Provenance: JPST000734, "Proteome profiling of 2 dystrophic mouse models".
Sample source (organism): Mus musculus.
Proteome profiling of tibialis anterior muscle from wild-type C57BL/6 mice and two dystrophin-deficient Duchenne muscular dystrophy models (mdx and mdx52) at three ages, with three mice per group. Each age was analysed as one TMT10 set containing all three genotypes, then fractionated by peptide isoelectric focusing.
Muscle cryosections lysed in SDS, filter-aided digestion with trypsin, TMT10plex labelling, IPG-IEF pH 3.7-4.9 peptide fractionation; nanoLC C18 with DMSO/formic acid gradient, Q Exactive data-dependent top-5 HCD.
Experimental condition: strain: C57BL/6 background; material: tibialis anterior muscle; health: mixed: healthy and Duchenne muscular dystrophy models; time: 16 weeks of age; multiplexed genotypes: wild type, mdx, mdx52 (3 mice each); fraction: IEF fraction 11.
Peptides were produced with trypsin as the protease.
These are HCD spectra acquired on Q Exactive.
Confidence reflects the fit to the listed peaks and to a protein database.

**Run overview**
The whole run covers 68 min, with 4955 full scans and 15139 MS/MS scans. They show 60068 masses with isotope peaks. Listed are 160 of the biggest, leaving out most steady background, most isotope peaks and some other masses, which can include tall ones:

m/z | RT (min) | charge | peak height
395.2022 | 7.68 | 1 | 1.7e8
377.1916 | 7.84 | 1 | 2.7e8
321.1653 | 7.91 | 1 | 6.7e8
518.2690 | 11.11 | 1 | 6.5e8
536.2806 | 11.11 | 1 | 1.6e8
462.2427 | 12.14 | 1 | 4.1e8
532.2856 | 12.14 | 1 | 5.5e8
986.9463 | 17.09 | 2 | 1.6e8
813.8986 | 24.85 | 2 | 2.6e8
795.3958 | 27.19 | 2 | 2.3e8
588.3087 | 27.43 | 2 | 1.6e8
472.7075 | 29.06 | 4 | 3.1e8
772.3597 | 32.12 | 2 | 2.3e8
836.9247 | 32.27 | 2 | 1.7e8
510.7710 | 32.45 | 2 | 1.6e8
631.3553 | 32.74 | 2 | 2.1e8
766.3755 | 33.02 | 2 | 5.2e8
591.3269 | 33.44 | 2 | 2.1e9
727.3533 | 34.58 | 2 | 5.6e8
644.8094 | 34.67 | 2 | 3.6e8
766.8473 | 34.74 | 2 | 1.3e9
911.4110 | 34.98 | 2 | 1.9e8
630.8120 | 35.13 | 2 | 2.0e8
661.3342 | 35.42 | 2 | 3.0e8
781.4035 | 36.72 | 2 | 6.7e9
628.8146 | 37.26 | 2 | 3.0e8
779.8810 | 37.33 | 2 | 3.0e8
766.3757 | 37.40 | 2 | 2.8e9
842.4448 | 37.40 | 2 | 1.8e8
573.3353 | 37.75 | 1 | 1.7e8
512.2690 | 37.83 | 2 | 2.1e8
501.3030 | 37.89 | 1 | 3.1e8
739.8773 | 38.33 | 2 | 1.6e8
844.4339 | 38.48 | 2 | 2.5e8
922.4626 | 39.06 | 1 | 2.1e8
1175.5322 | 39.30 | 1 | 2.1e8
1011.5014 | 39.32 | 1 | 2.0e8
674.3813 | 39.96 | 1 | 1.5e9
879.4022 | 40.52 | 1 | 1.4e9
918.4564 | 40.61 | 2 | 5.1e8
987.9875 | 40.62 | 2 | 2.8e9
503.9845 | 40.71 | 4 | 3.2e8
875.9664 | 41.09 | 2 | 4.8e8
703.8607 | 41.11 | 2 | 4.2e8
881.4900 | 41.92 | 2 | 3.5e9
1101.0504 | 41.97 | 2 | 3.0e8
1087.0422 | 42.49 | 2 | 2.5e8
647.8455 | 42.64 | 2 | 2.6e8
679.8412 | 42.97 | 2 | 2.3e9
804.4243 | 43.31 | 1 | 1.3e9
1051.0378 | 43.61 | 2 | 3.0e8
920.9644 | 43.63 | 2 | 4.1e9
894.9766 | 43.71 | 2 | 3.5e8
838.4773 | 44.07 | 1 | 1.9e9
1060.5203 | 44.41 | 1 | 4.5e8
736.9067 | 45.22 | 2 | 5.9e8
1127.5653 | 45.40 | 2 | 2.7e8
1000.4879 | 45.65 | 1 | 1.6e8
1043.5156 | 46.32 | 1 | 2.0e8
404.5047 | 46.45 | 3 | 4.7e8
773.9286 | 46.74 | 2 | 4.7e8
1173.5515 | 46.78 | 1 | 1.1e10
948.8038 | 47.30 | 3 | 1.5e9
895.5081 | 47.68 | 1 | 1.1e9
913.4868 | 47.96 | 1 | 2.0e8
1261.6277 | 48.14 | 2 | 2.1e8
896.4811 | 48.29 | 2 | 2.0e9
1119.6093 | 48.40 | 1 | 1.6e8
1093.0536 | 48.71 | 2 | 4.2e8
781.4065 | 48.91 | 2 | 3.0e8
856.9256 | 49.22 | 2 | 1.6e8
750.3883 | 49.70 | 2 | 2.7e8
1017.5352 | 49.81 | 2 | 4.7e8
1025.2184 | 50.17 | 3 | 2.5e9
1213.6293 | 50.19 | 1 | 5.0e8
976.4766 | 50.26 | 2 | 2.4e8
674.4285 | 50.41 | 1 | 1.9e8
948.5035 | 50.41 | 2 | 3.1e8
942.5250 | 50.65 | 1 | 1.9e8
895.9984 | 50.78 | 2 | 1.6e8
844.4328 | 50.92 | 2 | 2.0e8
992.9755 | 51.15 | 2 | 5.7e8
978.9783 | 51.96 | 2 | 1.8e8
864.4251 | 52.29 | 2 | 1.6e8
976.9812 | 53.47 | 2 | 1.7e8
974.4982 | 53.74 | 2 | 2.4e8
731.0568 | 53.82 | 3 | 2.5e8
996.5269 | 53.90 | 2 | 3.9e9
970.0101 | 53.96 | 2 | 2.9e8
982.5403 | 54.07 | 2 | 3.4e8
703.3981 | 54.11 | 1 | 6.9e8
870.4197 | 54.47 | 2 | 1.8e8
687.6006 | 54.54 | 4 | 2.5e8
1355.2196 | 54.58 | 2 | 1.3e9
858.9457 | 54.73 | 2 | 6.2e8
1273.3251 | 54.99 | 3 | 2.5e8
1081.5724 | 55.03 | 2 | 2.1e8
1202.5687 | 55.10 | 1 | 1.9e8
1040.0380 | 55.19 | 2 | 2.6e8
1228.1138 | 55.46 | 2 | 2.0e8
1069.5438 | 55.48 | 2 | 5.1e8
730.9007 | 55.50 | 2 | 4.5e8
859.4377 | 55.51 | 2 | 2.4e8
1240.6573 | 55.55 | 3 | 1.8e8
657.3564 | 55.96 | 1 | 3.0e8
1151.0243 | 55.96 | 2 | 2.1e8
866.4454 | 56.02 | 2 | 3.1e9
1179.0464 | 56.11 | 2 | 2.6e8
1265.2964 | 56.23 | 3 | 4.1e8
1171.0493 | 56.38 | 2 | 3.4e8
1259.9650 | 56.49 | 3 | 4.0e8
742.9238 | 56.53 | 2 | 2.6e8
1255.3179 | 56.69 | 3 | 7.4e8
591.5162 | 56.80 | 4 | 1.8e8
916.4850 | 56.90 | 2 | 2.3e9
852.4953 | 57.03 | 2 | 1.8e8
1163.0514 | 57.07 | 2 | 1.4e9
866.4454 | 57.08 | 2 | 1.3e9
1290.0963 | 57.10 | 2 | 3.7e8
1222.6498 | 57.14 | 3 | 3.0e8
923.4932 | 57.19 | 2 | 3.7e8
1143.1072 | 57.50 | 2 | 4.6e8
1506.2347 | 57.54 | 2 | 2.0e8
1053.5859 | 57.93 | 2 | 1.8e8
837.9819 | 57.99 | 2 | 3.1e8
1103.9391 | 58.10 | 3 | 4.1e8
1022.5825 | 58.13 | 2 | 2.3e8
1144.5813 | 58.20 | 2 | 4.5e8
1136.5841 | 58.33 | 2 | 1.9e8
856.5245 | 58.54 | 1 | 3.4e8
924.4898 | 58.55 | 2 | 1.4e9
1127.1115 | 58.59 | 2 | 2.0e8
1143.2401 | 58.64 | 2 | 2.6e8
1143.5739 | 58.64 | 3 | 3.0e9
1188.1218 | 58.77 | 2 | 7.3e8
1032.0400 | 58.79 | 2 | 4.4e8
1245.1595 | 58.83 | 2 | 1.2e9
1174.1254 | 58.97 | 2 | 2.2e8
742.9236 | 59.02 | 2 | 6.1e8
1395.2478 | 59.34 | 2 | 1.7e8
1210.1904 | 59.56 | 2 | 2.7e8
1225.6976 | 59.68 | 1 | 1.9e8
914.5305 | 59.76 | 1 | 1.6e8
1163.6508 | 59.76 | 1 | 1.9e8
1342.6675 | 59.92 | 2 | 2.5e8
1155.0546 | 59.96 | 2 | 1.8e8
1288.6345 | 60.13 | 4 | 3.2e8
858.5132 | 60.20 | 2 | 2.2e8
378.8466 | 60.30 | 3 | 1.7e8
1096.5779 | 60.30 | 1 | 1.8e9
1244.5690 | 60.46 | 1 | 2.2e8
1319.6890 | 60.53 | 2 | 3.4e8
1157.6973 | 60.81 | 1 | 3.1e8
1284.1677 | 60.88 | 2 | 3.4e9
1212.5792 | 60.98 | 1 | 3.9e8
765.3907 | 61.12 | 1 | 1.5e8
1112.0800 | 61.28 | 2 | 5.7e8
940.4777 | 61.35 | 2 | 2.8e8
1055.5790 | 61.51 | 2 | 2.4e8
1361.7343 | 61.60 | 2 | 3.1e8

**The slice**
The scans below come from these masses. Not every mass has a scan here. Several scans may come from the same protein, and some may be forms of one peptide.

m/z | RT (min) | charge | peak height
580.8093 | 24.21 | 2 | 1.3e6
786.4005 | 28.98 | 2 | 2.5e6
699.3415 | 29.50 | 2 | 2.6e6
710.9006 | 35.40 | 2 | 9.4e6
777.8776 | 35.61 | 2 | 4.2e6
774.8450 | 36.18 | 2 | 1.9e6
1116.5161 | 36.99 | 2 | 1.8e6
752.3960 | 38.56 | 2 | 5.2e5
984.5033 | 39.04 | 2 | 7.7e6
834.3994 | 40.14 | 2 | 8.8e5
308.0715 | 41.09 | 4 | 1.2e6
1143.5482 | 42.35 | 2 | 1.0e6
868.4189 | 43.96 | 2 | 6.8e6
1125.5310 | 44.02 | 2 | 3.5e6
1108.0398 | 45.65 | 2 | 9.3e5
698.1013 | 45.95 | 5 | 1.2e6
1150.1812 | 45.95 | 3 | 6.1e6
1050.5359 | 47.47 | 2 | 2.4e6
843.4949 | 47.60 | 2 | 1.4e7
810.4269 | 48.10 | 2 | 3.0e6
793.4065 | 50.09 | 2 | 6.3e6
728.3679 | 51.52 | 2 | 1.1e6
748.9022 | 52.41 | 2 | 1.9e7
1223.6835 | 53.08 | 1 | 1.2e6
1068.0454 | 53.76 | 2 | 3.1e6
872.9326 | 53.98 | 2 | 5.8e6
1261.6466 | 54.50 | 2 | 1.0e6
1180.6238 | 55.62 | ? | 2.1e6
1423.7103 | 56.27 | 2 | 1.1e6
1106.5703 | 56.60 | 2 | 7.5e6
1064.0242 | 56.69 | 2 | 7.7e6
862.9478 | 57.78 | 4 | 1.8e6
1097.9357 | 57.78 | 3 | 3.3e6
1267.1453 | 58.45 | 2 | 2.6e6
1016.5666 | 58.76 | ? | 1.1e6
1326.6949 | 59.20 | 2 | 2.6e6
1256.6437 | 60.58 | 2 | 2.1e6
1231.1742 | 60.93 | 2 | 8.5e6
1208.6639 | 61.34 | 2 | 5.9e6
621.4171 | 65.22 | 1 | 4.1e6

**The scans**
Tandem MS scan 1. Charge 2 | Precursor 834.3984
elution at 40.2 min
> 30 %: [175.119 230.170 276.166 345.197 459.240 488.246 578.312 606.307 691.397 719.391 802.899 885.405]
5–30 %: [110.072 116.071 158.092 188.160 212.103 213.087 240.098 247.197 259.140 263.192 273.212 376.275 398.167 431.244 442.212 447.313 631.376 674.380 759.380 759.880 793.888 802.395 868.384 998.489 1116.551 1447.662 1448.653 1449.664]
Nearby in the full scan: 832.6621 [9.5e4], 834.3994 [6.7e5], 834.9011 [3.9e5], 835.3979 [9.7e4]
Candidates:
#1 (+229.16)-N(+0.98)NFLPNADM(+15.99)ETR (confidence 98%)
Protein: Ubiquitin carboxyl-terminal hydrolase 9X (Usp9x, P70398)
Ion assignments: 175.119 [y(1)], 276.166 [y(2)], 345.197 [b(1)], 459.240 [b(2)], 606.307 [b(3)], 719.391 [b(4)], 1116.551 [b(8)], 158.092 [y(1)-NH3], 259.140 [y(2)-NH3], 488.246 [y(4)-CH4SO], 885.405 [y(8)-CH4SO], 998.489 [y(9)-CH4SO], 442.212 [b(2)-NH3], 431.244 [a(2)], 578.312 [a(3)], 691.397 [a(4)], 802.395 [precursor-CH4SO++], 212.103 [int(PN)], 398.167 [int(PNAD)], 230.170 [cleaved tag]

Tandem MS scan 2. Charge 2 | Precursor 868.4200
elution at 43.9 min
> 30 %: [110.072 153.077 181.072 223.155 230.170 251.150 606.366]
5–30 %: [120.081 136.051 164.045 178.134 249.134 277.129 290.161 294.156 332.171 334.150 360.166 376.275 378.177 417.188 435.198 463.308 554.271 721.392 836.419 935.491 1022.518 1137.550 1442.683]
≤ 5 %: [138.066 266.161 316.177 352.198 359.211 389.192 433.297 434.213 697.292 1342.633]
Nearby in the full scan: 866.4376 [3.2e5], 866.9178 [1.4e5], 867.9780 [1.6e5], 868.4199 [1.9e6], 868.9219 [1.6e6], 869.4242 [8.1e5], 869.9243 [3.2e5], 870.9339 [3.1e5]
Candidates: no peptide assigned

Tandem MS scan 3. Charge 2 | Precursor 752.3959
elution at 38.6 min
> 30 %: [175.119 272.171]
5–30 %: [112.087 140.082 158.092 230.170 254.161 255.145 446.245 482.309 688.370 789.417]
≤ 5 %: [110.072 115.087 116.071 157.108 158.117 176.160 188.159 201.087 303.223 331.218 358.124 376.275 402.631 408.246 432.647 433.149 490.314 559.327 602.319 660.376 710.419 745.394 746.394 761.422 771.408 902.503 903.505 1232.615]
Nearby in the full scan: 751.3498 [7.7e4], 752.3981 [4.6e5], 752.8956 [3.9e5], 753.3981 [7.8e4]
Candidates:
#1 (+229.16)-TDLQ(+0.98)TITNDPR (confidence 99%)
Protein: Collagen alpha-3(VI) chain (Col6a3, E9PWQ3)
Ion assignments: 175.119 [y(1)], 272.171 [y(2)], 331.218 [b(1)], 446.245 [b(2)], 559.327 [b(3)], 688.370 [b(4)], 789.417 [b(5)], 902.503 [b(6)], 1232.615 [b(9)], 157.108 [y(1)-H2O], 158.092 [y(1)-NH3], 254.161 [y(2)-H2O], 255.145 [y(2)-NH3], 771.408 [b(5)-H2O], 303.223 [a(1)], 660.376 [a(4)], 761.422 [a(5)], 112.087 [imm R-NH3], 230.170 [cleaved tag], 903.505 [b(6) M+1]

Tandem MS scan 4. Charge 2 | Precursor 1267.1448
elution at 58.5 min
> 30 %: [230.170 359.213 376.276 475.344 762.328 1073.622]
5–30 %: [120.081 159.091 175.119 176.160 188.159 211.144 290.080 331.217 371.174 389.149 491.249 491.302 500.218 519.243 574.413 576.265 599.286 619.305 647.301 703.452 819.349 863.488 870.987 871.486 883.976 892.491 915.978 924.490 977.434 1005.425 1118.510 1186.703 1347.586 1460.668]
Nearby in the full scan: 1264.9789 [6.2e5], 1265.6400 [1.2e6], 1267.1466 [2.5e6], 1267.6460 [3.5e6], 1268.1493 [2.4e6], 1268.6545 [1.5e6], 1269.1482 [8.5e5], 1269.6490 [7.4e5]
Candidates:
#1 (+229.16)-EC(+57.02)GADGWINDIPLC(+57.02)EVVK(+229.16) (confidence 99%)
Protein: Complement factor H (Cfh, P06909)
Ion assignments: 376.276 [y(1)], 475.344 [y(2)], 574.413 [y(3)], 703.452 [y(4)], 863.488 [y(5)], 1073.622 [y(7)], 1186.703 [y(8)], 359.213 [b(1)], 519.243 [b(2)], 576.265 [b(3)], 647.301 [b(4)], 762.328 [b(5)], 819.349 [b(6)], 1005.425 [b(7)], 1118.510 [b(8)], 1347.586 [b(10)], 1460.668 [b(11)], 331.217 [a(1)], 491.249 [a(2)], 619.305 [a(4)], 977.434 [a(7)], 211.144 [int(IP)], 290.080 [int(C(+57.02)E)], 371.174 [int(PLC(+57.02))], 389.149 [int(C(+57.02)EV)], 500.218 [int(PLC(+57.02)E)], 599.286 [int(PLC(+57.02)EV)], 159.091 [imm W], 230.170 [cleaved tag]

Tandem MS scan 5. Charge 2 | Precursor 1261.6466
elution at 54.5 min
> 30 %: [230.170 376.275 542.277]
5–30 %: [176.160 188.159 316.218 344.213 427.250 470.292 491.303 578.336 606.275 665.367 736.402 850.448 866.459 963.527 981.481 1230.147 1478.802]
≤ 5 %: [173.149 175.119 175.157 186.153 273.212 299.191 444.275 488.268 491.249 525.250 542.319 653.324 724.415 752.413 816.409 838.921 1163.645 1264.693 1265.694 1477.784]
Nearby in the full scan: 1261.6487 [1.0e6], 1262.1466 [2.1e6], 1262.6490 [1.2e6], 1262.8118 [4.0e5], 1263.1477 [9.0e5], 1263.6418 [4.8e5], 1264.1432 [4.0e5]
Candidates:
#1 (+229.16)-NM(+15.99)DPLNDNVTSLLNASSDK(+229.16) (confidence 99%)
Protein: Myosin-11 (Myh11, O08638)
Ion assignments: 376.275 [y(1)], 491.303 [y(2)], 578.336 [y(3)], 665.367 [y(4)], 736.402 [y(5)], 850.448 [y(6)], 963.527 [y(7)], 1163.645 [y(9)], 1264.693 [y(10)], 344.213 [b(1)], 491.249 [b(2)], 606.275 [b(3)], 816.409 [b(5)], 427.250 [b(2)-CH4SO], 542.277 [b(3)-CH4SO], 752.413 [b(5)-CH4SO], 866.459 [b(6)-CH4SO], 981.481 [b(7)-CH4SO], 316.218 [a(1)], 653.324 [int(PLNDNV)], 230.170 [cleaved tag], 1265.694 [y(10) M+1]

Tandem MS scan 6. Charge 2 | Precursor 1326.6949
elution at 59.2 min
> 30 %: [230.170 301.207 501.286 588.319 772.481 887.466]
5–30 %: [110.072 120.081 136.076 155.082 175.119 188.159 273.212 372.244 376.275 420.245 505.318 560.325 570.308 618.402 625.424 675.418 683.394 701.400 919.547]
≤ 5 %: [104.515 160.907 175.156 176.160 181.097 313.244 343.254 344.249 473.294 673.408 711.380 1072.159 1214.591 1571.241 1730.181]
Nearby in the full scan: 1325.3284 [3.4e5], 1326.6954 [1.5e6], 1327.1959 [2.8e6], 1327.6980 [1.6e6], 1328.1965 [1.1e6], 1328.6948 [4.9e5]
Candidates:
#1 (+229.16)-AAESLADPTEYENLFPGLK(+229.16)E (confidence 99%)
Protein: Coatomer subunit beta' (Copb2, O55029)
Ion assignments: 505.318 [y(2)], 618.402 [y(3)], 675.418 [y(4)], 772.481 [y(5)], 919.547 [y(6)], 301.207 [b(1)], 372.244 [b(2)], 501.286 [b(3)], 588.319 [b(4)], 701.400 [b(5)], 887.466 [b(7)], 711.380 [y(10)-NH3++], 570.308 [b(4)-H2O], 683.394 [b(5)-H2O], 273.212 [a(1)], 344.249 [a(2)], 473.294 [a(3)], 560.325 [a(4)], 673.408 [a(5)], 155.082 [int(PG)], 625.424 [int(PGLK(+229.16))], 120.081 [imm F], 136.076 [imm Y], 230.170 [cleaved tag]

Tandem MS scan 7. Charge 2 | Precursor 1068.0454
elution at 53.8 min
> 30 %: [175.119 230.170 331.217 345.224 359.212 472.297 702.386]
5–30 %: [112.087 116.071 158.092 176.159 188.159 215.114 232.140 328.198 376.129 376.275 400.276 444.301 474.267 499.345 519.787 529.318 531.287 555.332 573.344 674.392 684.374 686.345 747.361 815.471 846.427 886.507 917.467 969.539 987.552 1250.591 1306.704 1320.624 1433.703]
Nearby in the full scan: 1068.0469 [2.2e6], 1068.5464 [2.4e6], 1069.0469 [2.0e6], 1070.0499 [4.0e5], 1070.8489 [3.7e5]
Candidates:
#1 (+229.16)-EITELATC(+57.02)AAVSEADIGR (confidence 99%)
Protein: Protein SON (Son, Q9QX47)
Ion assignments: 175.119 [y(1)], 232.140 [y(2)], 345.224 [y(3)], 531.287 [y(5)], 747.361 [y(7)], 846.427 [y(8)], 917.467 [y(9)], 1320.624 [y(13)], 1433.703 [y(14)], 359.212 [b(1)], 472.297 [b(2)], 573.344 [b(3)], 702.386 [b(4)], 815.471 [b(5)], 886.507 [b(6)], 987.552 [b(7)], 158.092 [y(1)-NH3], 215.114 [y(2)-NH3], 328.198 [y(3)-NH3], 555.332 [b(3)-H2O], 684.374 [b(4)-H2O], 969.539 [b(7)-H2O], 331.217 [a(1)], 444.301 [a(2)], 674.392 [a(4)], 112.087 [imm R-NH3], 230.170 [cleaved tag]

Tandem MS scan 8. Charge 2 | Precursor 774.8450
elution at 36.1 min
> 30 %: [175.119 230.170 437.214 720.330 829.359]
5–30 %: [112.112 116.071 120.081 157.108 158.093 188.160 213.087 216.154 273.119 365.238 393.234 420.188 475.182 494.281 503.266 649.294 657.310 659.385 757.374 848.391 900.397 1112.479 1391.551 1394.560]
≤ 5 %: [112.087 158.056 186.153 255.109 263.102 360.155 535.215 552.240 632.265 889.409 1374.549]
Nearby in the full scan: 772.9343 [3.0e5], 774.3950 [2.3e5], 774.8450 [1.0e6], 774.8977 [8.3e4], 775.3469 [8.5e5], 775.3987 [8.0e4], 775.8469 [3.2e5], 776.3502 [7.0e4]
Candidates:
#1 (+229.16)-YTM(+31.99)GDAPDFDR (confidence 90%)
Protein: Glutathione S-transferase Mu 1 (Gstm1, P10649)
Ion assignments: 175.119 [y(1)], 437.214 [y(3)], 552.240 [y(4)], 649.294 [y(5)], 720.330 [y(6)], 393.234 [b(1)], 494.281 [b(2)], 657.310 [b(3)], 829.359 [b(5)], 900.397 [b(6)], 1112.479 [b(8)], 157.108 [y(1)-H2O], 158.093 [y(1)-NH3], 273.119 [y(2)-NH3], 420.188 [y(3)-NH3], 535.215 [y(4)-NH3], 632.265 [y(5)-NH3], 365.238 [a(1)], 213.087 [int(PD)], 263.102 [int(DF)], 360.155 [int(PDF)], 475.182 [int(PDFD)], 112.087 [imm R-NH3], 120.081 [imm F], 230.170 [cleaved tag]

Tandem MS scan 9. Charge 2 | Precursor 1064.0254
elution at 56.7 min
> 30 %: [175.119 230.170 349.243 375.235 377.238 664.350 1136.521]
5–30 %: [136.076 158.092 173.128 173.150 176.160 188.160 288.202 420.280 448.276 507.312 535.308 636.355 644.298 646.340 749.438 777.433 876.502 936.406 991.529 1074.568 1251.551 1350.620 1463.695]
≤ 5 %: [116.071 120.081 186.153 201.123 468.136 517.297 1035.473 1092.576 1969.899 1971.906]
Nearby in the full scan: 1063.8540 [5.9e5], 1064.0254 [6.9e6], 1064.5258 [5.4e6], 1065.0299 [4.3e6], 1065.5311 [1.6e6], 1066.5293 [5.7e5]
Candidates:
#1 (+229.16)-FASEIVDTVYED(-18.01)GDSIR (confidence 45%)
#2 (+229.16)-FASEIVDTVYEDGD(-18.01)SIR (confidence 45%)
Protein: Collagen alpha-3(VI) chain (Col6a3, E9PWQ3)
Ion assignments (best match): 175.119 [y(1)], 288.202 [y(2)], 375.235 [y(3)], 644.298 [y(6)], 936.406 [y(8)], 1035.473 [y(9)], 1136.521 [y(10)], 1251.551 [y(11)], 1350.620 [y(12)], 1463.695 [y(13)], 377.238 [b(1)], 448.276 [b(2)], 535.308 [b(3)], 664.350 [b(4)], 777.433 [b(5)], 876.502 [b(6)], 991.529 [b(7)], 1092.576 [b(8)], 158.092 [y(1)-NH3], 517.297 [b(3)-H2O], 646.340 [b(4)-H2O], 1074.568 [b(8)-H2O], 349.243 [a(1)], 420.280 [a(2)], 507.312 [a(3)], 636.355 [a(4)], 749.438 [a(5)], 173.128 [int(TV-CO)], 201.123 [int(TV)], 120.081 [imm F], 136.076 [imm Y], 230.170 [cleaved tag]

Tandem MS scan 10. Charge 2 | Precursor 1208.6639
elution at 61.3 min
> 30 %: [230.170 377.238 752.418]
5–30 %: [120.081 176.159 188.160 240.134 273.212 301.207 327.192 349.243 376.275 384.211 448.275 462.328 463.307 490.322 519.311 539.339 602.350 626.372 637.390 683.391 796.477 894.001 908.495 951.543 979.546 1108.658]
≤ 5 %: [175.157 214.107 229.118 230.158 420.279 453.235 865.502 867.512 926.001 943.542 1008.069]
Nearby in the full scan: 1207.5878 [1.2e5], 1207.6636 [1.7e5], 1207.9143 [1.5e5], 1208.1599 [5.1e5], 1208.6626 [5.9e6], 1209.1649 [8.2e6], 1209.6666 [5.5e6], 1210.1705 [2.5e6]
Candidates:
#1 (+229.16)-FLFDLNVDDGLAALGYSK(+229.16) (confidence 99%)
Protein: Hydroxyacid-oxoacid transhydrogenase, mitochondrial (Adhfe1, Q8R0N6)
Ion assignments: 376.275 [y(1)], 463.307 [y(2)], 626.372 [y(3)], 683.391 [y(4)], 796.477 [y(5)], 867.512 [y(6)], 1108.658 [y(9)], 377.238 [b(1)], 490.322 [b(2)], 637.390 [b(3)], 752.418 [b(4)], 865.502 [b(5)], 979.546 [b(6)], 349.243 [a(1)], 462.328 [a(2)], 951.543 [a(6)], 229.118 [int(DL)], 120.081 [imm F], 230.170 [cleaved tag]

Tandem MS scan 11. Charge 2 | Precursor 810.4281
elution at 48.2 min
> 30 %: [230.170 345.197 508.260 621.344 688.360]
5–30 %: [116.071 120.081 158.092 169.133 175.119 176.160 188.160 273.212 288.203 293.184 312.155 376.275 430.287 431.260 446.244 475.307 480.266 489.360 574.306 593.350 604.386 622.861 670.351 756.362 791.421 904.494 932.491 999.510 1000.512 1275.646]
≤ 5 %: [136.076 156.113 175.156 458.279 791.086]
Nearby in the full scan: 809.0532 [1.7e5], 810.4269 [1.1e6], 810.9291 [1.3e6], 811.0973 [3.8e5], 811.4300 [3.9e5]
Candidates:
#1 (+229.16)-DYIPVDQEE(+14.02)LR (confidence 85%)
#2 anything else (confidence 15%)
Protein: Cytoplasmic dynein 1 heavy chain 1 (Dync1h1, Q9JHU4)
Ion assignments: 175.119 [y(1)], 288.203 [y(2)], 431.260 [y(3)], 688.360 [y(5)], 999.510 [y(8)], 1275.646 [y(10)], 345.197 [b(1)], 508.260 [b(2)], 621.344 [b(3)], 932.491 [b(6)], 158.092 [y(1)-NH3], 670.351 [y(5)-H2O], 480.266 [a(2)], 593.350 [a(3)], 904.494 [a(6)], 312.155 [int(PVD)], 136.076 [imm Y], 230.170 [cleaved tag], 1000.512 [y(8) M+1]

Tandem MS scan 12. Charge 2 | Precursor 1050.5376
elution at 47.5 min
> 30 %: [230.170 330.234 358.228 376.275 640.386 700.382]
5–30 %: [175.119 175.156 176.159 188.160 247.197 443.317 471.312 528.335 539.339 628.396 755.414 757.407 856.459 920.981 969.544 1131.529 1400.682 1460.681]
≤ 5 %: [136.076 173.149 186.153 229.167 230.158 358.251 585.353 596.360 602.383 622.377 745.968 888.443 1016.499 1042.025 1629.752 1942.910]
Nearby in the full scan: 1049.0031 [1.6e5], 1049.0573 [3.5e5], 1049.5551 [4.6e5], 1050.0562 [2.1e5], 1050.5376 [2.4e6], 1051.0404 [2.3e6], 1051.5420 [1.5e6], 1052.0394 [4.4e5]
Candidates:
#1 (+229.16)-QIGGDGMQDITDTYK(+229.16) (confidence 99%)
Protein: WHEP-TRS domain-containing protein (F13a1, Q9DBT1)
Ion assignments: 376.275 [y(1)], 539.339 [y(2)], 640.386 [y(3)], 755.414 [y(4)], 856.459 [y(5)], 969.544 [y(6)], 1400.682 [y(10)], 1629.752 [y(13)], 358.228 [b(1)], 471.312 [b(2)], 528.335 [b(3)], 585.353 [b(4)], 700.382 [b(5)], 757.407 [b(6)], 888.443 [b(7)], 1016.499 [b(8)], 1131.529 [b(9)], 1460.681 [b(12)], 622.377 [y(3)-H2O], 330.234 [a(1)], 443.317 [a(2)], 1042.025 [precursor-NH3++], 136.076 [imm Y], 230.170 [cleaved tag]

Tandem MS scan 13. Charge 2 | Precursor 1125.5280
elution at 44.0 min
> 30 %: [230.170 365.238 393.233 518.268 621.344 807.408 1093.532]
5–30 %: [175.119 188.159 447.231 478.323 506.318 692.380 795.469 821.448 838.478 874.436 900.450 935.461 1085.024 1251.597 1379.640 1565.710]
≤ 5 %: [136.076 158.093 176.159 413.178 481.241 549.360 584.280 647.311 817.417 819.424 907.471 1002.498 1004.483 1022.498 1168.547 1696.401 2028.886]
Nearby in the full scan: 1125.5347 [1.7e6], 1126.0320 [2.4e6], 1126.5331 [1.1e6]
Candidates:
#1 (+229.16)-YLDADQSYTM(+15.99)AVEAGQSR (confidence 99%)
Protein: Regulator of MON1-CCZ1 complex (Rmc1, Q8VC42)
Ion assignments: 175.119 [y(1)], 447.231 [y(4)], 518.268 [y(5)], 647.311 [y(6)], 817.417 [y(8)], 393.233 [b(1)], 506.318 [b(2)], 621.344 [b(3)], 692.380 [b(4)], 807.408 [b(5)], 935.461 [b(6)], 1022.498 [b(7)], 158.093 [y(1)-NH3], 900.450 [y(9)-CH4SO], 1251.597 [y(12)-CH4SO], 1565.710 [y(15)-CH4SO], 1004.483 [b(7)-H2O], 365.238 [a(1)], 478.323 [a(2)], 907.471 [a(6)], 1093.532 [precursor-CH4SO++], 136.076 [imm Y], 230.170 [cleaved tag]

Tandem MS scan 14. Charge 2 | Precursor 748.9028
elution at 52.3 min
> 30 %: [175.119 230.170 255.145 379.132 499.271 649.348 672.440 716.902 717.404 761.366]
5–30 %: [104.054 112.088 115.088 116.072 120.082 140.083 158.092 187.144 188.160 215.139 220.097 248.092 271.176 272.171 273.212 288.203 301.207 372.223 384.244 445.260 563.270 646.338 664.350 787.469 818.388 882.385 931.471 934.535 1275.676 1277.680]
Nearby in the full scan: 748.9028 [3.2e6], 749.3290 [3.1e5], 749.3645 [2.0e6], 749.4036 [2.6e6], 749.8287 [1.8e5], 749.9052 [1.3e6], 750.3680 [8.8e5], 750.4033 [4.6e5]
Candidates:
#1 (+229.16)-AM(+15.99)DFN(+0.98)GILTIR (confidence 99%)
Protein: Basement membrane-specific heparan sulfate proteoglycan core protein (Hspg2, Q05793)
Ion assignments: 175.119 [y(1)], 288.203 [y(2)], 672.440 [y(6)], 787.469 [y(7)], 934.535 [y(8)], 301.207 [b(1)], 563.270 [b(3)], 882.385 [b(6)], 158.092 [y(1)-NH3], 271.176 [y(2)-NH3], 372.223 [y(3)-NH3], 384.244 [b(2)-CH4SO], 499.271 [b(3)-CH4SO], 646.338 [b(4)-CH4SO], 761.366 [b(5)-CH4SO], 818.388 [b(6)-CH4SO], 931.471 [b(7)-CH4SO], 273.212 [a(1)], 716.902 [precursor-CH4SO++], 104.054 [imm M], 112.088 [imm R-NH3], 120.082 [imm F], 230.170 [cleaved tag], 717.404 [precursor-CH4SO++ M+1]

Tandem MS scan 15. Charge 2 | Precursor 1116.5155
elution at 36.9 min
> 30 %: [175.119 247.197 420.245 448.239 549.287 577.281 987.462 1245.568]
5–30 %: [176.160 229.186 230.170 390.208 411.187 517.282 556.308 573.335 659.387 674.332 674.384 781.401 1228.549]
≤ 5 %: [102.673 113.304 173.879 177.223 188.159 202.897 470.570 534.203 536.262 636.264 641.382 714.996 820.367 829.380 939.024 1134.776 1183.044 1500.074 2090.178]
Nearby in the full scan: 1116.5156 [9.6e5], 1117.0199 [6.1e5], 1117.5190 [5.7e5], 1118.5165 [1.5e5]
Candidates:
#1 (+229.16)-W(+31.99)EPPTDPSSGPATEESQR (confidence 40%)
#2 anything else (confidence 60%)
Protein: Xin actin-binding repeat-containing protein 1 (Xirp1, O70373), if the peptide is right
Ion assignments: 175.119 [y(1)], 390.208 [y(3)], 1245.568 [y(12)], 448.239 [b(1)], 577.281 [b(2)], 674.332 [b(3)], 987.462 [b(6)], 1228.549 [y(12)-NH3], 420.245 [a(1)], 549.287 [a(2)], 411.187 [int(PPTD)], 230.170 [cleaved tag]

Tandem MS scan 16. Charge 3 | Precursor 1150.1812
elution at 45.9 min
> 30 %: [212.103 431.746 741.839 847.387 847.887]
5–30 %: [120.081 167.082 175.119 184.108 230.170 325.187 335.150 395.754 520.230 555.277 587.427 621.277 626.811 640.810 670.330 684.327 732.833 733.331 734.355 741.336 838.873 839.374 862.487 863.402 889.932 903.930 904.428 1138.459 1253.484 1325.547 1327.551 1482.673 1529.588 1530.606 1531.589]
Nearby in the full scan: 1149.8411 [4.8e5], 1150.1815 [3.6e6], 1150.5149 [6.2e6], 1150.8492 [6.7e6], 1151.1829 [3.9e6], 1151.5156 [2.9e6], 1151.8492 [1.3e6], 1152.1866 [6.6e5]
Candidates:
#1 (+229.16)-K(+229.16)C(+57.02)DC(+57.02)SGNSDPNLIFEDC(+57.02)DEITGQC(+57.02)R (confidence 99%)
Protein: Laminin subunit alpha-4 (Lama4, P97927)
Ion assignments: 175.119 [y(1)], 335.150 [y(2)], 520.230 [y(4)], 621.277 [y(5)], 734.355 [y(6)], 863.402 [y(7)], 1138.459 [y(9)], 1253.484 [y(10)], 1529.588 [y(12)], 587.427 [b(1)], 862.487 [b(3)], 431.746 [b(3)++], 555.277 [b(5)++], 640.810 [b(7)++], 684.327 [b(8)++], 1482.673 [b(9)], 741.839 [b(9)++], 847.387 [b(11)++], 903.930 [b(12)++], 732.833 [b(9)-H2O++], 733.331 [b(9)-NH3++], 838.873 [b(11)-NH3++], 184.108 [int(PN-CO)], 212.103 [int(PN)], 325.187 [int(PNL)], 120.081 [imm F], 230.170 [cleaved tag], 839.374 [b(11)-NH3++ M+1], 847.887 [b(11)++ M+1], 904.428 [b(12)++ M+1]

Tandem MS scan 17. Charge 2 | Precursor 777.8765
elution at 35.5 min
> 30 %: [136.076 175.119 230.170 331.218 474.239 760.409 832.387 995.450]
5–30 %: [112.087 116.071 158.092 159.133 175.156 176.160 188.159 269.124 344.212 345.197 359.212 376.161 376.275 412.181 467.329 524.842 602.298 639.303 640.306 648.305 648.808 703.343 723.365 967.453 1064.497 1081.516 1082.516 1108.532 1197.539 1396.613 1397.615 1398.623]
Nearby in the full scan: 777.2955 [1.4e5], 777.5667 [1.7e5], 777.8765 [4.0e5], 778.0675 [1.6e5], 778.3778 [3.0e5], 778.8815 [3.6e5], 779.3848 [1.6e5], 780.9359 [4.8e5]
Candidates:
#1 (+229.16)-EDQTEYLE(+14.02)ER (confidence 45%)
#2 (+229.16)-EDQTEYLEE(+14.02)R (confidence 45%)
Protein: Heat shock protein HSP 90-beta (Hsp90ab1, P11499) (or a close relative)
Ion assignments (best match): 175.119 [y(1)], 723.365 [y(5)], 1081.516 [y(8)], 359.212 [b(1)], 474.239 [b(2)], 602.298 [b(3)], 703.343 [b(4)], 832.387 [b(5)], 995.450 [b(6)], 1108.532 [b(7)], 158.092 [y(1)-NH3], 1064.497 [y(8)-NH3], 331.218 [a(1)], 967.453 [a(6)], 112.087 [imm R-NH3], 136.076 [imm Y], 230.170 [cleaved tag], 1082.516 [y(8) M+1]

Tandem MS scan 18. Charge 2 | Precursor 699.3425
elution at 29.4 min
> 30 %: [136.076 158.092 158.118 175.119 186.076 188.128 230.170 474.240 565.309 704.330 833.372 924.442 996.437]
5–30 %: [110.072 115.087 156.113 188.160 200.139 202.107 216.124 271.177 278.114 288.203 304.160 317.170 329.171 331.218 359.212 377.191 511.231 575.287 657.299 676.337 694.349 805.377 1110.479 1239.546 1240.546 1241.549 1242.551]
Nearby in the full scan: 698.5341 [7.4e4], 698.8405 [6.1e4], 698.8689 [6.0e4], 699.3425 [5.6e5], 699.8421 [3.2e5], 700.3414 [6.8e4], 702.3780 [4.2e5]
Candidates:
#1 (+229.16)-EDTEEYNLR (confidence 99%)
Protein: Heterogeneous nuclear ribonucleoprotein A3 (Gm6793, B2RXM2)
Ion assignments: 175.119 [y(1)], 288.203 [y(2)], 565.309 [y(4)], 694.349 [y(5)], 924.442 [y(7)], 359.212 [b(1)], 474.240 [b(2)], 575.287 [b(3)], 704.330 [b(4)], 833.372 [b(5)], 996.437 [b(6)], 1110.479 [b(7)], 158.092 [y(1)-NH3], 271.177 [y(2)-NH3], 676.337 [y(5)-H2O], 805.377 [y(6)-H2O], 511.231 [y(8)-H2O++], 331.218 [a(1)], 278.114 [int(YN)], 136.076 [imm Y], 230.170 [cleaved tag]

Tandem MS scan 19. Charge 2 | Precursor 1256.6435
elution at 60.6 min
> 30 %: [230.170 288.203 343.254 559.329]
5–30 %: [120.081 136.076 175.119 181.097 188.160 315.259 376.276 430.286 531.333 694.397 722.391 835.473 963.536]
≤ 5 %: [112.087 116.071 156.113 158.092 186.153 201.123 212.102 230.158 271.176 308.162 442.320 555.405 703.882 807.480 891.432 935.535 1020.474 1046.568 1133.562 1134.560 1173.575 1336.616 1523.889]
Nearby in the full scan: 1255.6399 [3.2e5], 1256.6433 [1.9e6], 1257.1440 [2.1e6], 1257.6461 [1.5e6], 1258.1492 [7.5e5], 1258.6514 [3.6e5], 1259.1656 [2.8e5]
Candidates:
#1 (+229.16)-ISEYLQTISDLETNC(+57.02)LDLR (confidence 99%)
Protein: Autophagy-related protein 16-1 (Atg16l1, Q8C0J2)
Ion assignments: 175.119 [y(1)], 288.203 [y(2)], 891.432 [y(7)], 1020.474 [y(8)], 1133.562 [y(9)], 343.254 [b(1)], 430.286 [b(2)], 559.329 [b(3)], 722.391 [b(4)], 835.473 [b(5)], 963.536 [b(6)], 158.092 [y(1)-NH3], 271.176 [y(2)-NH3], 1046.568 [b(7)-H2O], 315.259 [a(1)], 531.333 [a(3)], 694.397 [a(4)], 807.480 [a(5)], 935.535 [a(6)], 201.123 [int(IS)], 112.087 [imm R-NH3], 136.076 [imm Y], 230.170 [cleaved tag], 1134.560 [y(9) M+1]

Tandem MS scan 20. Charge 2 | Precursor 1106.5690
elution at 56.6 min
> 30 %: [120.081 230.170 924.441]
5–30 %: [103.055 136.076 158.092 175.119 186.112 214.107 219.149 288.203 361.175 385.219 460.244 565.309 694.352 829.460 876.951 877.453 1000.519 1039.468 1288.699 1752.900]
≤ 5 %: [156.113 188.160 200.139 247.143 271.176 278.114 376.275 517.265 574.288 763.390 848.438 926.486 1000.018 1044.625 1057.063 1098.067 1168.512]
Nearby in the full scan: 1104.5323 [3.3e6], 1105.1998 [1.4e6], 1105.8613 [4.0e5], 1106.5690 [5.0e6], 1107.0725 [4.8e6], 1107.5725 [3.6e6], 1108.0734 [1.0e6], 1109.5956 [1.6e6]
Candidates:
#1 (+229.16)-IFVGGIK(+100.02)EDTEEYNLR (confidence 40%)
#2 anything else (confidence 60%)
Protein: Heterogeneous nuclear ribonucleoprotein A3 (Gm6793, B2RXM2), if the peptide is right
Ion assignments: 175.119 [y(1)], 288.203 [y(2)], 565.309 [y(4)], 694.352 [y(5)], 924.441 [y(7)], 1039.468 [y(8)], 1168.512 [y(9)], 1044.625 [b(7)], 1288.699 [b(9)], 158.092 [y(1)-NH3], 271.176 [y(2)-NH3], 385.219 [y(3)-NH3], 219.149 [int(FV-CO)], 247.143 [int(FV)], 278.114 [int(YN)], 120.081 [imm F], 136.076 [imm Y], 230.170 [cleaved tag]

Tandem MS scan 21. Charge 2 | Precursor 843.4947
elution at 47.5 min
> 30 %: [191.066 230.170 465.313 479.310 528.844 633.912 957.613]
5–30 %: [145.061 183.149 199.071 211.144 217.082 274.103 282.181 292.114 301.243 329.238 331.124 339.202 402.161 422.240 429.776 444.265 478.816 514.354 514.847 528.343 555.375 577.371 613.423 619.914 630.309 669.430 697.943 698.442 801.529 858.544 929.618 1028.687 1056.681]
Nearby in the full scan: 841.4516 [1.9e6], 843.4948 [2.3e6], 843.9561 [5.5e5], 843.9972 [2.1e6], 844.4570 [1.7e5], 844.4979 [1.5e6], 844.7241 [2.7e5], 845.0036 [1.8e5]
Candidates:
#1 (+229.16)-VDK(+229.16)GVVPLAGTDG (confidence 99%)
Protein: Fructose-bisphosphate aldolase C (Aldoc, P05063)
Ion assignments: 191.066 [y(2)], 292.114 [y(3)], 630.309 [y(7)], 329.238 [b(1)], 444.265 [b(2)], 801.529 [b(3)], 858.544 [b(4)], 957.613 [b(5)], 1056.681 [b(6)], 528.844 [b(6)++], 577.371 [b(7)++], 633.912 [b(8)++], 669.430 [b(9)++], 697.943 [b(10)++], 274.103 [y(3)-H2O], 331.124 [y(4)-H2O], 402.161 [y(5)-H2O], 301.243 [a(1)], 929.618 [a(5)], 1028.687 [a(6)], 183.149 [int(PL-CO)], 199.071 [int(TD-H2O)], 211.144 [int(PL)], 217.082 [int(TD)], 282.181 [int(PLA)], 339.202 [int(PLAG)], 514.354 [int(K(+229.16)GV)], 613.423 [int(K(+229.16)GVV)], 230.170 [cleaved tag], 698.442 [b(10)++ M+1]

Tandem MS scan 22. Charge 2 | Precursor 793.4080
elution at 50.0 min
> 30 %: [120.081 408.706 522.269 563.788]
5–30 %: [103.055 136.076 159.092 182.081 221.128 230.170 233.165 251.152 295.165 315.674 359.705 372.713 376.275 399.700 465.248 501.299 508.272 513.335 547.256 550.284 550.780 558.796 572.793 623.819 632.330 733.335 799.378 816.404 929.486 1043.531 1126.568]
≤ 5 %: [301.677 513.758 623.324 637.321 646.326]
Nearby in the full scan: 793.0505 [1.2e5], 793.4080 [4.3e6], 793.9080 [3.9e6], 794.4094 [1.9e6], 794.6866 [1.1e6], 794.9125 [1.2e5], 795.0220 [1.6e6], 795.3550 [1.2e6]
Candidates:
#1 (+229.16)-RDEADINTFIY (confidence 99%)
Protein: Cullin-5 (Cul5, Q9D5V5)
Ion assignments: 182.081 [y(1)], 295.165 [y(2)], 501.299 [b(2)], 816.404 [b(5)], 408.706 [b(5)++], 929.486 [b(6)], 465.248 [b(6)++], 1043.531 [b(7)], 522.269 [b(7)++], 572.793 [b(8)++], 646.326 [b(9)++], 799.378 [b(5)-NH3], 399.700 [b(5)-H2O++], 513.758 [b(7)-NH3++], 1126.568 [b(8)-H2O], 563.788 [b(8)-H2O++], 637.321 [b(9)-H2O++], 120.081 [imm F], 136.076 [imm Y], 230.170 [cleaved tag]

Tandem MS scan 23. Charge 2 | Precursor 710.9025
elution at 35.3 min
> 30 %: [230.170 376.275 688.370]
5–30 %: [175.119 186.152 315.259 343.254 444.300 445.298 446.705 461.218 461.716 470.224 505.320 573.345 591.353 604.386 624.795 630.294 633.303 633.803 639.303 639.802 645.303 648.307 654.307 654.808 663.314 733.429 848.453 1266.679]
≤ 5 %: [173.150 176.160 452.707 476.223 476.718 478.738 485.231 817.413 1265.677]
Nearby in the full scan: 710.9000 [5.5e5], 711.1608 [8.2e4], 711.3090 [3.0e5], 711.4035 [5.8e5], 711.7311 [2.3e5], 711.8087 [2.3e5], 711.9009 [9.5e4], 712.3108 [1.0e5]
Candidates:
#1 (+229.16)-LTEDEVEK(+229.16) (confidence 99%)
Protein: Myosin light chain 3 (Myl3, P09542)
Ion assignments: 376.275 [y(1)], 505.320 [y(2)], 604.386 [y(3)], 733.429 [y(4)], 848.453 [y(5)], 343.254 [b(1)], 444.300 [b(2)], 573.345 [b(3)], 688.370 [b(4)], 817.413 [b(5)], 315.259 [a(1)], 230.170 [cleaved tag]

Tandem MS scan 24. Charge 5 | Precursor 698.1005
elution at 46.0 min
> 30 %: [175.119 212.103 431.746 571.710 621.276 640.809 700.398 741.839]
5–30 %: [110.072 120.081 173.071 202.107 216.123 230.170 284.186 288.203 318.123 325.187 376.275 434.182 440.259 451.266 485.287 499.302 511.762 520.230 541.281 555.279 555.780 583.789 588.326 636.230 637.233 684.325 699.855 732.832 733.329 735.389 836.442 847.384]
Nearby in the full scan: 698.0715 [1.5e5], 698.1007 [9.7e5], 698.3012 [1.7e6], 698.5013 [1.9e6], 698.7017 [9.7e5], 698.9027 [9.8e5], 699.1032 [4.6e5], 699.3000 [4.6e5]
Candidates:
#1 (+229.16)-K(+229.16)C(+57.02)DC(+57.02)SGNSDPNLIFEDC(+57.02)DEITGQC(+57.02)R + a calcium ion in place of two protons (+37.947 Da) (site open) (confidence 40%)
#2 anything else (confidence 60%)
Protein: Laminin subunit alpha-4 (Lama4, P97927), if the peptide is right
Ion assignments: 175.119 [y(1)], 520.230 [y(4)], 621.276 [y(5)], 431.746 [b(3)++], 511.762 [b(4)++], 555.279 [b(5)++], 583.789 [b(6)++], 640.809 [b(7)++], 684.325 [b(8)++], 741.839 [b(9)++], 847.384 [b(11)++], 318.123 [y(2)-NH3], 732.832 [b(9)-H2O++], 733.329 [b(9)-NH3++], 212.103 [int(PN)], 325.187 [int(PNL)], 120.081 [imm F], 230.170 [cleaved tag], 555.780 [b(5)++ M+1]

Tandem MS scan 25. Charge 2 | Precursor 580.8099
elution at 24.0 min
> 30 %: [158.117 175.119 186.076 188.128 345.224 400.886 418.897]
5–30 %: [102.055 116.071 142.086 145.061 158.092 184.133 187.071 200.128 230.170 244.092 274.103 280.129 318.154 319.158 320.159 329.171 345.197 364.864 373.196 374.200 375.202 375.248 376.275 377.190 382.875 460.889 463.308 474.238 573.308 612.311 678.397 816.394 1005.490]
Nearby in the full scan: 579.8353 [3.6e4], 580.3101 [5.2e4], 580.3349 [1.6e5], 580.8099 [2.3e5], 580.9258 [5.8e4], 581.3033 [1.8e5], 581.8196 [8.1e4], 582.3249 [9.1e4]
Candidates:
#1 (+229.16)-DEVQN(+0.98)AVR (confidence 98%)
Protein: Collagen alpha-3(VI) chain (Col6a3, E9PWQ3)
Ion assignments: 175.119 [y(1)], 345.224 [y(3)], 345.197 [b(1)], 474.238 [b(2)], 573.308 [b(3)], 816.394 [b(5)], 158.092 [y(1)-NH3], 102.055 [imm E], 230.170 [cleaved tag]

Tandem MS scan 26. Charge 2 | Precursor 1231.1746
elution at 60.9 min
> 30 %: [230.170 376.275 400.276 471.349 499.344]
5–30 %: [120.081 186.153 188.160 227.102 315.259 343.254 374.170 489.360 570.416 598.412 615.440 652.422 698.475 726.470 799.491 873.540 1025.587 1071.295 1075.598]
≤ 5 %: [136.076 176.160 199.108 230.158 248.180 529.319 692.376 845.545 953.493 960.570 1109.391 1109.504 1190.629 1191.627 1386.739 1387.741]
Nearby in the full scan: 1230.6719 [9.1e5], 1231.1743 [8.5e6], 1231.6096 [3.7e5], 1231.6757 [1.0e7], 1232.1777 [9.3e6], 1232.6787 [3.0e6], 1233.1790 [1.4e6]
Candidates:
#1 (+229.16)-IGVVQFSN(+0.98)DVFPEFYLK(+229.16) (confidence 99%)
Protein: Collagen alpha-3(VI) chain (Col6a3, E9PWQ3)
Ion assignments: 376.275 [y(1)], 489.360 [y(2)], 652.422 [y(3)], 799.491 [y(4)], 1025.587 [y(6)], 1386.739 [y(9)], 343.254 [b(1)], 400.276 [b(2)], 499.344 [b(3)], 598.412 [b(4)], 726.470 [b(5)], 873.540 [b(6)], 960.570 [b(7)], 1075.598 [b(8)], 1190.629 [b(9)], 315.259 [a(1)], 471.349 [a(3)], 570.416 [a(4)], 698.475 [a(5)], 845.545 [a(6)], 199.108 [int(PE-CO)], 227.102 [int(PE)], 374.170 [int(FPE)], 120.081 [imm F], 136.076 [imm Y], 230.170 [cleaved tag], 1191.627 [b(9) M+1], 1387.741 [y(9) M+1]

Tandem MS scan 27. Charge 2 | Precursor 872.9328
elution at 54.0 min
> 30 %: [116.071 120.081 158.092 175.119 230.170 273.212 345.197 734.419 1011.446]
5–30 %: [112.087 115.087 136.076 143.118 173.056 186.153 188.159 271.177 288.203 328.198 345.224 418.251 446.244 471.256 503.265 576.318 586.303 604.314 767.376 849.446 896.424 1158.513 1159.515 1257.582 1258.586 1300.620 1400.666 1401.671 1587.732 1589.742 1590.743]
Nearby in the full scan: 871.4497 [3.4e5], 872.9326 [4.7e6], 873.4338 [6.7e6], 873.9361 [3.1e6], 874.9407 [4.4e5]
Candidates:
#1 (+229.16)-DTGTYEDFVE(+14.02)GLR (confidence 90%)
Protein: Myosin light chain 3 (Myl3, P09542)
Ion assignments: 175.119 [y(1)], 288.203 [y(2)], 345.224 [y(3)], 734.419 [y(6)], 849.446 [y(7)], 345.197 [b(1)], 446.244 [b(2)], 503.265 [b(3)], 604.314 [b(4)], 767.376 [b(5)], 896.424 [b(6)], 1011.446 [b(7)], 1158.513 [b(8)], 1257.582 [b(9)], 158.092 [y(1)-NH3], 271.177 [y(2)-NH3], 328.198 [y(3)-NH3], 471.256 [y(4)-NH3], 586.303 [b(4)-H2O], 418.251 [a(2)], 576.318 [a(4)], 112.087 [imm R-NH3], 120.081 [imm F], 136.076 [imm Y], 230.170 [cleaved tag], 1159.515 [b(8) M+1], 1258.586 [b(9) M+1]

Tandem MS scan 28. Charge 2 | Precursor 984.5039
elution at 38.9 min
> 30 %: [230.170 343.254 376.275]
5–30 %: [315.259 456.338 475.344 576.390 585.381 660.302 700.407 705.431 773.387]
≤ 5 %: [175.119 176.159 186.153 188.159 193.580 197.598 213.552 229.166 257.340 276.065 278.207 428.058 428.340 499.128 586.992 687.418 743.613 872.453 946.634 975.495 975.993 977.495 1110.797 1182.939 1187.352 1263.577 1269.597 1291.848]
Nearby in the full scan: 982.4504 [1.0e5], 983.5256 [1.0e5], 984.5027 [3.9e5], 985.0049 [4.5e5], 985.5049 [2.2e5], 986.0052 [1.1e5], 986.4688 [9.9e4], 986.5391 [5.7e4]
Candidates:
#1 (+229.16)-IIEDC(+57.02)SNSDETVK(+229.16) (confidence 99%)
Protein: Ubiquitin carboxyl-terminal hydrolase 9X (Usp9x, P70398)
Ion assignments: 376.275 [y(1)], 475.344 [y(2)], 576.390 [y(3)], 705.431 [y(4)], 343.254 [b(1)], 456.338 [b(2)], 585.381 [b(3)], 700.407 [b(4)], 1263.577 [b(9)], 687.418 [y(4)-H2O], 315.259 [a(1)], 428.340 [a(2)], 975.495 [precursor-H2O++], 975.993 [precursor-NH3++], 276.065 [int(DC(+57.02))], 230.170 [cleaved tag]

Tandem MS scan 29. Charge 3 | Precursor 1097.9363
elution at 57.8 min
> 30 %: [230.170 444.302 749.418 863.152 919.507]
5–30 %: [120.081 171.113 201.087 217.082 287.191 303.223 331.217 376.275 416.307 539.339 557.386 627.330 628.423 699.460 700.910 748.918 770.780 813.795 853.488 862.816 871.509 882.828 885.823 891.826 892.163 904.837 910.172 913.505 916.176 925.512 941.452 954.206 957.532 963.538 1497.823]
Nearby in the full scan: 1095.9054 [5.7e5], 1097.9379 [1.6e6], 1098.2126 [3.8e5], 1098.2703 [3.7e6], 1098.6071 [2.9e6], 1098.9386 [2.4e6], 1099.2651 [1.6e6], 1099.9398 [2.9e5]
Candidates:
#1 (+229.16)-TLLAAGDK(+229.16)DGD(-18.01)GK(+229.16)IGVEEFSTLVAES (confidence 35%)
#2 anything else (confidence 65%)
Protein: Parvalbumin alpha (Pvalb, P32848), if the peptide is right
Ion assignments: 331.217 [b(1)], 444.302 [b(2)], 557.386 [b(3)], 628.423 [b(4)], 699.460 [b(5)], 871.509 [b(7)], 700.910 [b(10)++], 1497.823 [b(11)], 749.418 [b(11)++], 217.082 [y(2)-H2O], 303.223 [a(1)], 416.307 [a(2)], 171.113 [int(IG)], 201.087 [int(AE)], 627.330 [int(K(+229.16)DGD(-18.01))], 120.081 [imm F], 230.170 [cleaved tag]

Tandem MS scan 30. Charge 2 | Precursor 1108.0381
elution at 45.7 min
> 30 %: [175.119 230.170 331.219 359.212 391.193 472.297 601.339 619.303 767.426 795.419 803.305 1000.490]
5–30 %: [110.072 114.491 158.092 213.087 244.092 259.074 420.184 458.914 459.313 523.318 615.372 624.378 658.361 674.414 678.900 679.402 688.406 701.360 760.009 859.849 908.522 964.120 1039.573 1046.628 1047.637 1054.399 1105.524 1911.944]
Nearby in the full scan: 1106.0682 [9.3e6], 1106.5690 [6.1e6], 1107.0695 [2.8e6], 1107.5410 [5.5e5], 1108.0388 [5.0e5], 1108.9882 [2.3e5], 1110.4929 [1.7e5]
Candidates:
#1 (+229.16)-ELEGHISDLQEDLDSER as its M+1 isotope (confidence 95%)
Protein: Myosin-11 (Myh11, O08638)
Ion assignments: 175.119 [y(1)], 391.193 [y(3)], 619.303 [y(5)], 359.212 [b(1)], 472.297 [b(2)], 601.339 [b(3)], 658.361 [b(4)], 795.419 [b(5)], 158.092 [y(1)-NH3], 331.219 [a(1)], 767.426 [a(5)], 110.072 [imm H], 230.170 [cleaved tag]

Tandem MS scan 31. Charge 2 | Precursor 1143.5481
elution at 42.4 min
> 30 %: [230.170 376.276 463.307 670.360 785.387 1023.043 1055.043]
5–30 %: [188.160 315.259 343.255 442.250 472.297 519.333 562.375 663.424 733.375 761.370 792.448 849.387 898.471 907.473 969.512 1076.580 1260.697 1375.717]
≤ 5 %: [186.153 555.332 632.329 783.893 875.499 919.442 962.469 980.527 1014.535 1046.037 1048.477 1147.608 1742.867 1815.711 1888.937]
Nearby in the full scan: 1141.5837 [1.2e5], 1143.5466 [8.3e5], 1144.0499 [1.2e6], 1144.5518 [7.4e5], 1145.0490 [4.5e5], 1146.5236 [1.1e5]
Candidates:
#1 (+229.16)-IEC(+57.02)ESAETTEDC(+57.02)IE(+14.02)K(+229.16) (confidence 90%)
Protein: Serotransferrin (Tf, Q921I1)
Ion assignments: 376.276 [y(1)], 519.333 [y(2)], 792.448 [y(4)], 907.473 [y(5)], 343.255 [b(1)], 472.297 [b(2)], 632.329 [b(3)], 761.370 [b(4)], 919.442 [b(6)], 1048.477 [b(7)], 315.259 [a(1)], 733.375 [a(4)], 230.170 [cleaved tag]

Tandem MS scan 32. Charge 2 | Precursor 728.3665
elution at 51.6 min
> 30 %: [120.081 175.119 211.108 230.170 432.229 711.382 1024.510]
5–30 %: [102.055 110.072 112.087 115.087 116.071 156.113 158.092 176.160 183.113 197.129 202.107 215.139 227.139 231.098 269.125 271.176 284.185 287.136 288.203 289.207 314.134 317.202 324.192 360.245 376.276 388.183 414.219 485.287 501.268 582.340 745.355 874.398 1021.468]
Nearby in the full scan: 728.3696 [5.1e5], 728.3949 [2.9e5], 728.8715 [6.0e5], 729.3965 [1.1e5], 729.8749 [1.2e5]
Candidates:
#1 (+229.16)-SDPTDEFFLR (confidence 99%)
Protein: Collagen alpha-3(VI) chain (Col6a3, E9PWQ3)
Ion assignments: 175.119 [y(1)], 288.203 [y(2)], 582.340 [y(4)], 711.382 [y(5)], 1024.510 [y(8)], 317.202 [b(1)], 432.229 [b(2)], 745.355 [b(5)], 874.398 [b(6)], 1021.468 [b(7)], 158.092 [y(1)-NH3], 271.176 [y(2)-NH3], 414.219 [b(2)-H2O], 289.207 [a(1)], 314.134 [int(DPT)], 102.055 [imm E], 112.087 [imm R-NH3], 120.081 [imm F], 230.170 [cleaved tag]

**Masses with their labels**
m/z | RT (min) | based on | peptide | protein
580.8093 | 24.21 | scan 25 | (+229.16)-DEVQN(+0.98)AVR | Col6a3
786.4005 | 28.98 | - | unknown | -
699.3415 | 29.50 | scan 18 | (+229.16)-EDTEEYNLR | Heterogeneous nuclear ribonucleoprotein A3 (B2RXM2)
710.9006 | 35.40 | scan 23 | (+229.16)-LTEDEVEK(+229.16) | Myl3
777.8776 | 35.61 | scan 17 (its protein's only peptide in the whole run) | (+229.16)-EDQTEYLE(+14.02)ER (site uncertain) | Hsp90ab1 (or a close relative) (rests on one peptide)
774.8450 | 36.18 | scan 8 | (+229.16)-YTM(+31.99)GDAPDFDR | Gstm1
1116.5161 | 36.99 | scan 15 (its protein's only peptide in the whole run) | (+229.16)-W(+31.99)EPPTDPSSGPATEESQR (only a guess) | Xirp1, if the peptide is right (rests on one peptide)
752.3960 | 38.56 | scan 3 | (+229.16)-TDLQ(+0.98)TITNDPR | Col6a3
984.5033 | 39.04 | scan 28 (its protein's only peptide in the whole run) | (+229.16)-IIEDC(+57.02)SNSDETVK(+229.16) | Usp9x (rests on one peptide)
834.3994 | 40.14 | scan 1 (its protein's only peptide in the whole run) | (+229.16)-N(+0.98)NFLPNADM(+15.99)ETR | Usp9x (rests on one peptide)
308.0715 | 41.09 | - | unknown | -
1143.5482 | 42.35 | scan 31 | (+229.16)-IEC(+57.02)ESAETTEDC(+57.02)IE(+14.02)K(+229.16) | Tf
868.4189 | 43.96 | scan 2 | unknown | -
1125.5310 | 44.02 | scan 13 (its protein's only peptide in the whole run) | (+229.16)-YLDADQSYTM(+15.99)AVEAGQSR | Rmc1 (rests on one peptide)
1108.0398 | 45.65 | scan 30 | (+229.16)-ELEGHISDLQEDLDSER as its M+1 isotope | Myh11
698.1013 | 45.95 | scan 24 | (+229.16)-K(+229.16)C(+57.02)DC(+57.02)SGNSDPNLIFEDC(+57.02)DEITGQC(+57.02)R, carrying a calcium ion in place of two protons (+37.947 Da) at an undetermined site (only a guess) | Lama4, if the peptide is right
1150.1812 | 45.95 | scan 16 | (+229.16)-K(+229.16)C(+57.02)DC(+57.02)SGNSDPNLIFEDC(+57.02)DEITGQC(+57.02)R | Lama4
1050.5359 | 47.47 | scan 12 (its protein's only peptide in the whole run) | (+229.16)-QIGGDGMQDITDTYK(+229.16) | F13a1 (rests on one peptide)
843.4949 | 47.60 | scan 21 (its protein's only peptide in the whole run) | (+229.16)-VDK(+229.16)GVVPLAGTDG | Aldoc (rests on one peptide)
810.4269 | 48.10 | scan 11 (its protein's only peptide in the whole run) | (+229.16)-DYIPVDQEE(+14.02)LR | Dync1h1 (rests on one peptide)
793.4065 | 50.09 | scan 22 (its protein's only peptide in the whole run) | (+229.16)-RDEADINTFIY | Cul5 (rests on one peptide)
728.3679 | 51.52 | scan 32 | (+229.16)-SDPTDEFFLR | Col6a3
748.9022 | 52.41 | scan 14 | (+229.16)-AM(+15.99)DFN(+0.98)GILTIR | Hspg2
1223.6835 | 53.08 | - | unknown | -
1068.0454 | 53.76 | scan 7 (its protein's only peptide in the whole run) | (+229.16)-EITELATC(+57.02)AAVSEADIGR | Son (rests on one peptide)
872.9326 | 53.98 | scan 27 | (+229.16)-DTGTYEDFVE(+14.02)GLR | Myl3
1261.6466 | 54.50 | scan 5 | (+229.16)-NM(+15.99)DPLNDNVTSLLNASSDK(+229.16) | Myh11
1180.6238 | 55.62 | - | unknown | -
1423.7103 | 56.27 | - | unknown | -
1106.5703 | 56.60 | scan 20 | (+229.16)-IFVGGIK(+100.02)EDTEEYNLR (only a guess) | Heterogeneous nuclear ribonucleoprotein A3 (B2RXM2), if the peptide is right
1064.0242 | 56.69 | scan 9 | (+229.16)-FASEIVDTVYED(-18.01)GDSIR (site uncertain) | Col6a3
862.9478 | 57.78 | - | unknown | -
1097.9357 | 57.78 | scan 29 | (+229.16)-TLLAAGDK(+229.16)DGD(-18.01)GK(+229.16)IGVEEFSTLVAES (only a guess) | Pvalb, if the peptide is right
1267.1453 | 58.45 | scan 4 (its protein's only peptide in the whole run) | (+229.16)-EC(+57.02)GADGWINDIPLC(+57.02)EVVK(+229.16) | Cfh (rests on one peptide)
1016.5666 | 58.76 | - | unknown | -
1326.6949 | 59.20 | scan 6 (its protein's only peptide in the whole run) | (+229.16)-AAESLADPTEYENLFPGLK(+229.16)E | Copb2 (rests on one peptide)
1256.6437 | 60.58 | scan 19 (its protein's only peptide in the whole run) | (+229.16)-ISEYLQTISDLETNC(+57.02)LDLR | Atg16l1 (rests on one peptide)
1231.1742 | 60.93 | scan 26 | (+229.16)-IGVVQFSN(+0.98)DVFPEFYLK(+229.16) | Col6a3
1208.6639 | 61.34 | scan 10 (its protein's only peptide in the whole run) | (+229.16)-FLFDLNVDDGLAALGYSK(+229.16) | Adhfe1 (rests on one peptide)
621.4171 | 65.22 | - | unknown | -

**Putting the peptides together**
- Scans 1 and 28: 2 peptides of Ubiquitin carboxyl-terminal hydrolase 9X (Usp9x, P70398). These scans cover residues 1133-1144 and 2289-2301 of its 2559 residues.
- Scans 3, 9, 25, 26 and 32: 5 peptides of Collagen alpha-3(VI) chain (Col6a3, E9PWQ3). These scans cover residues 1290-1297, 1472-1488, 1578-1588, 1658-1674 and 1682-1691 of its 3284 residues.
- Scans 5 and 30: 2 peptides of Myosin-11 (Myh11, O08638). These scans cover residues 595-613 and 1115-1131 of its 1972 residues.
- Scans 23 and 27: 2 peptides of Myosin light chain 3 (Myl3, P09542). These scans cover residues 135-147 and 173-180 of its 204 residues.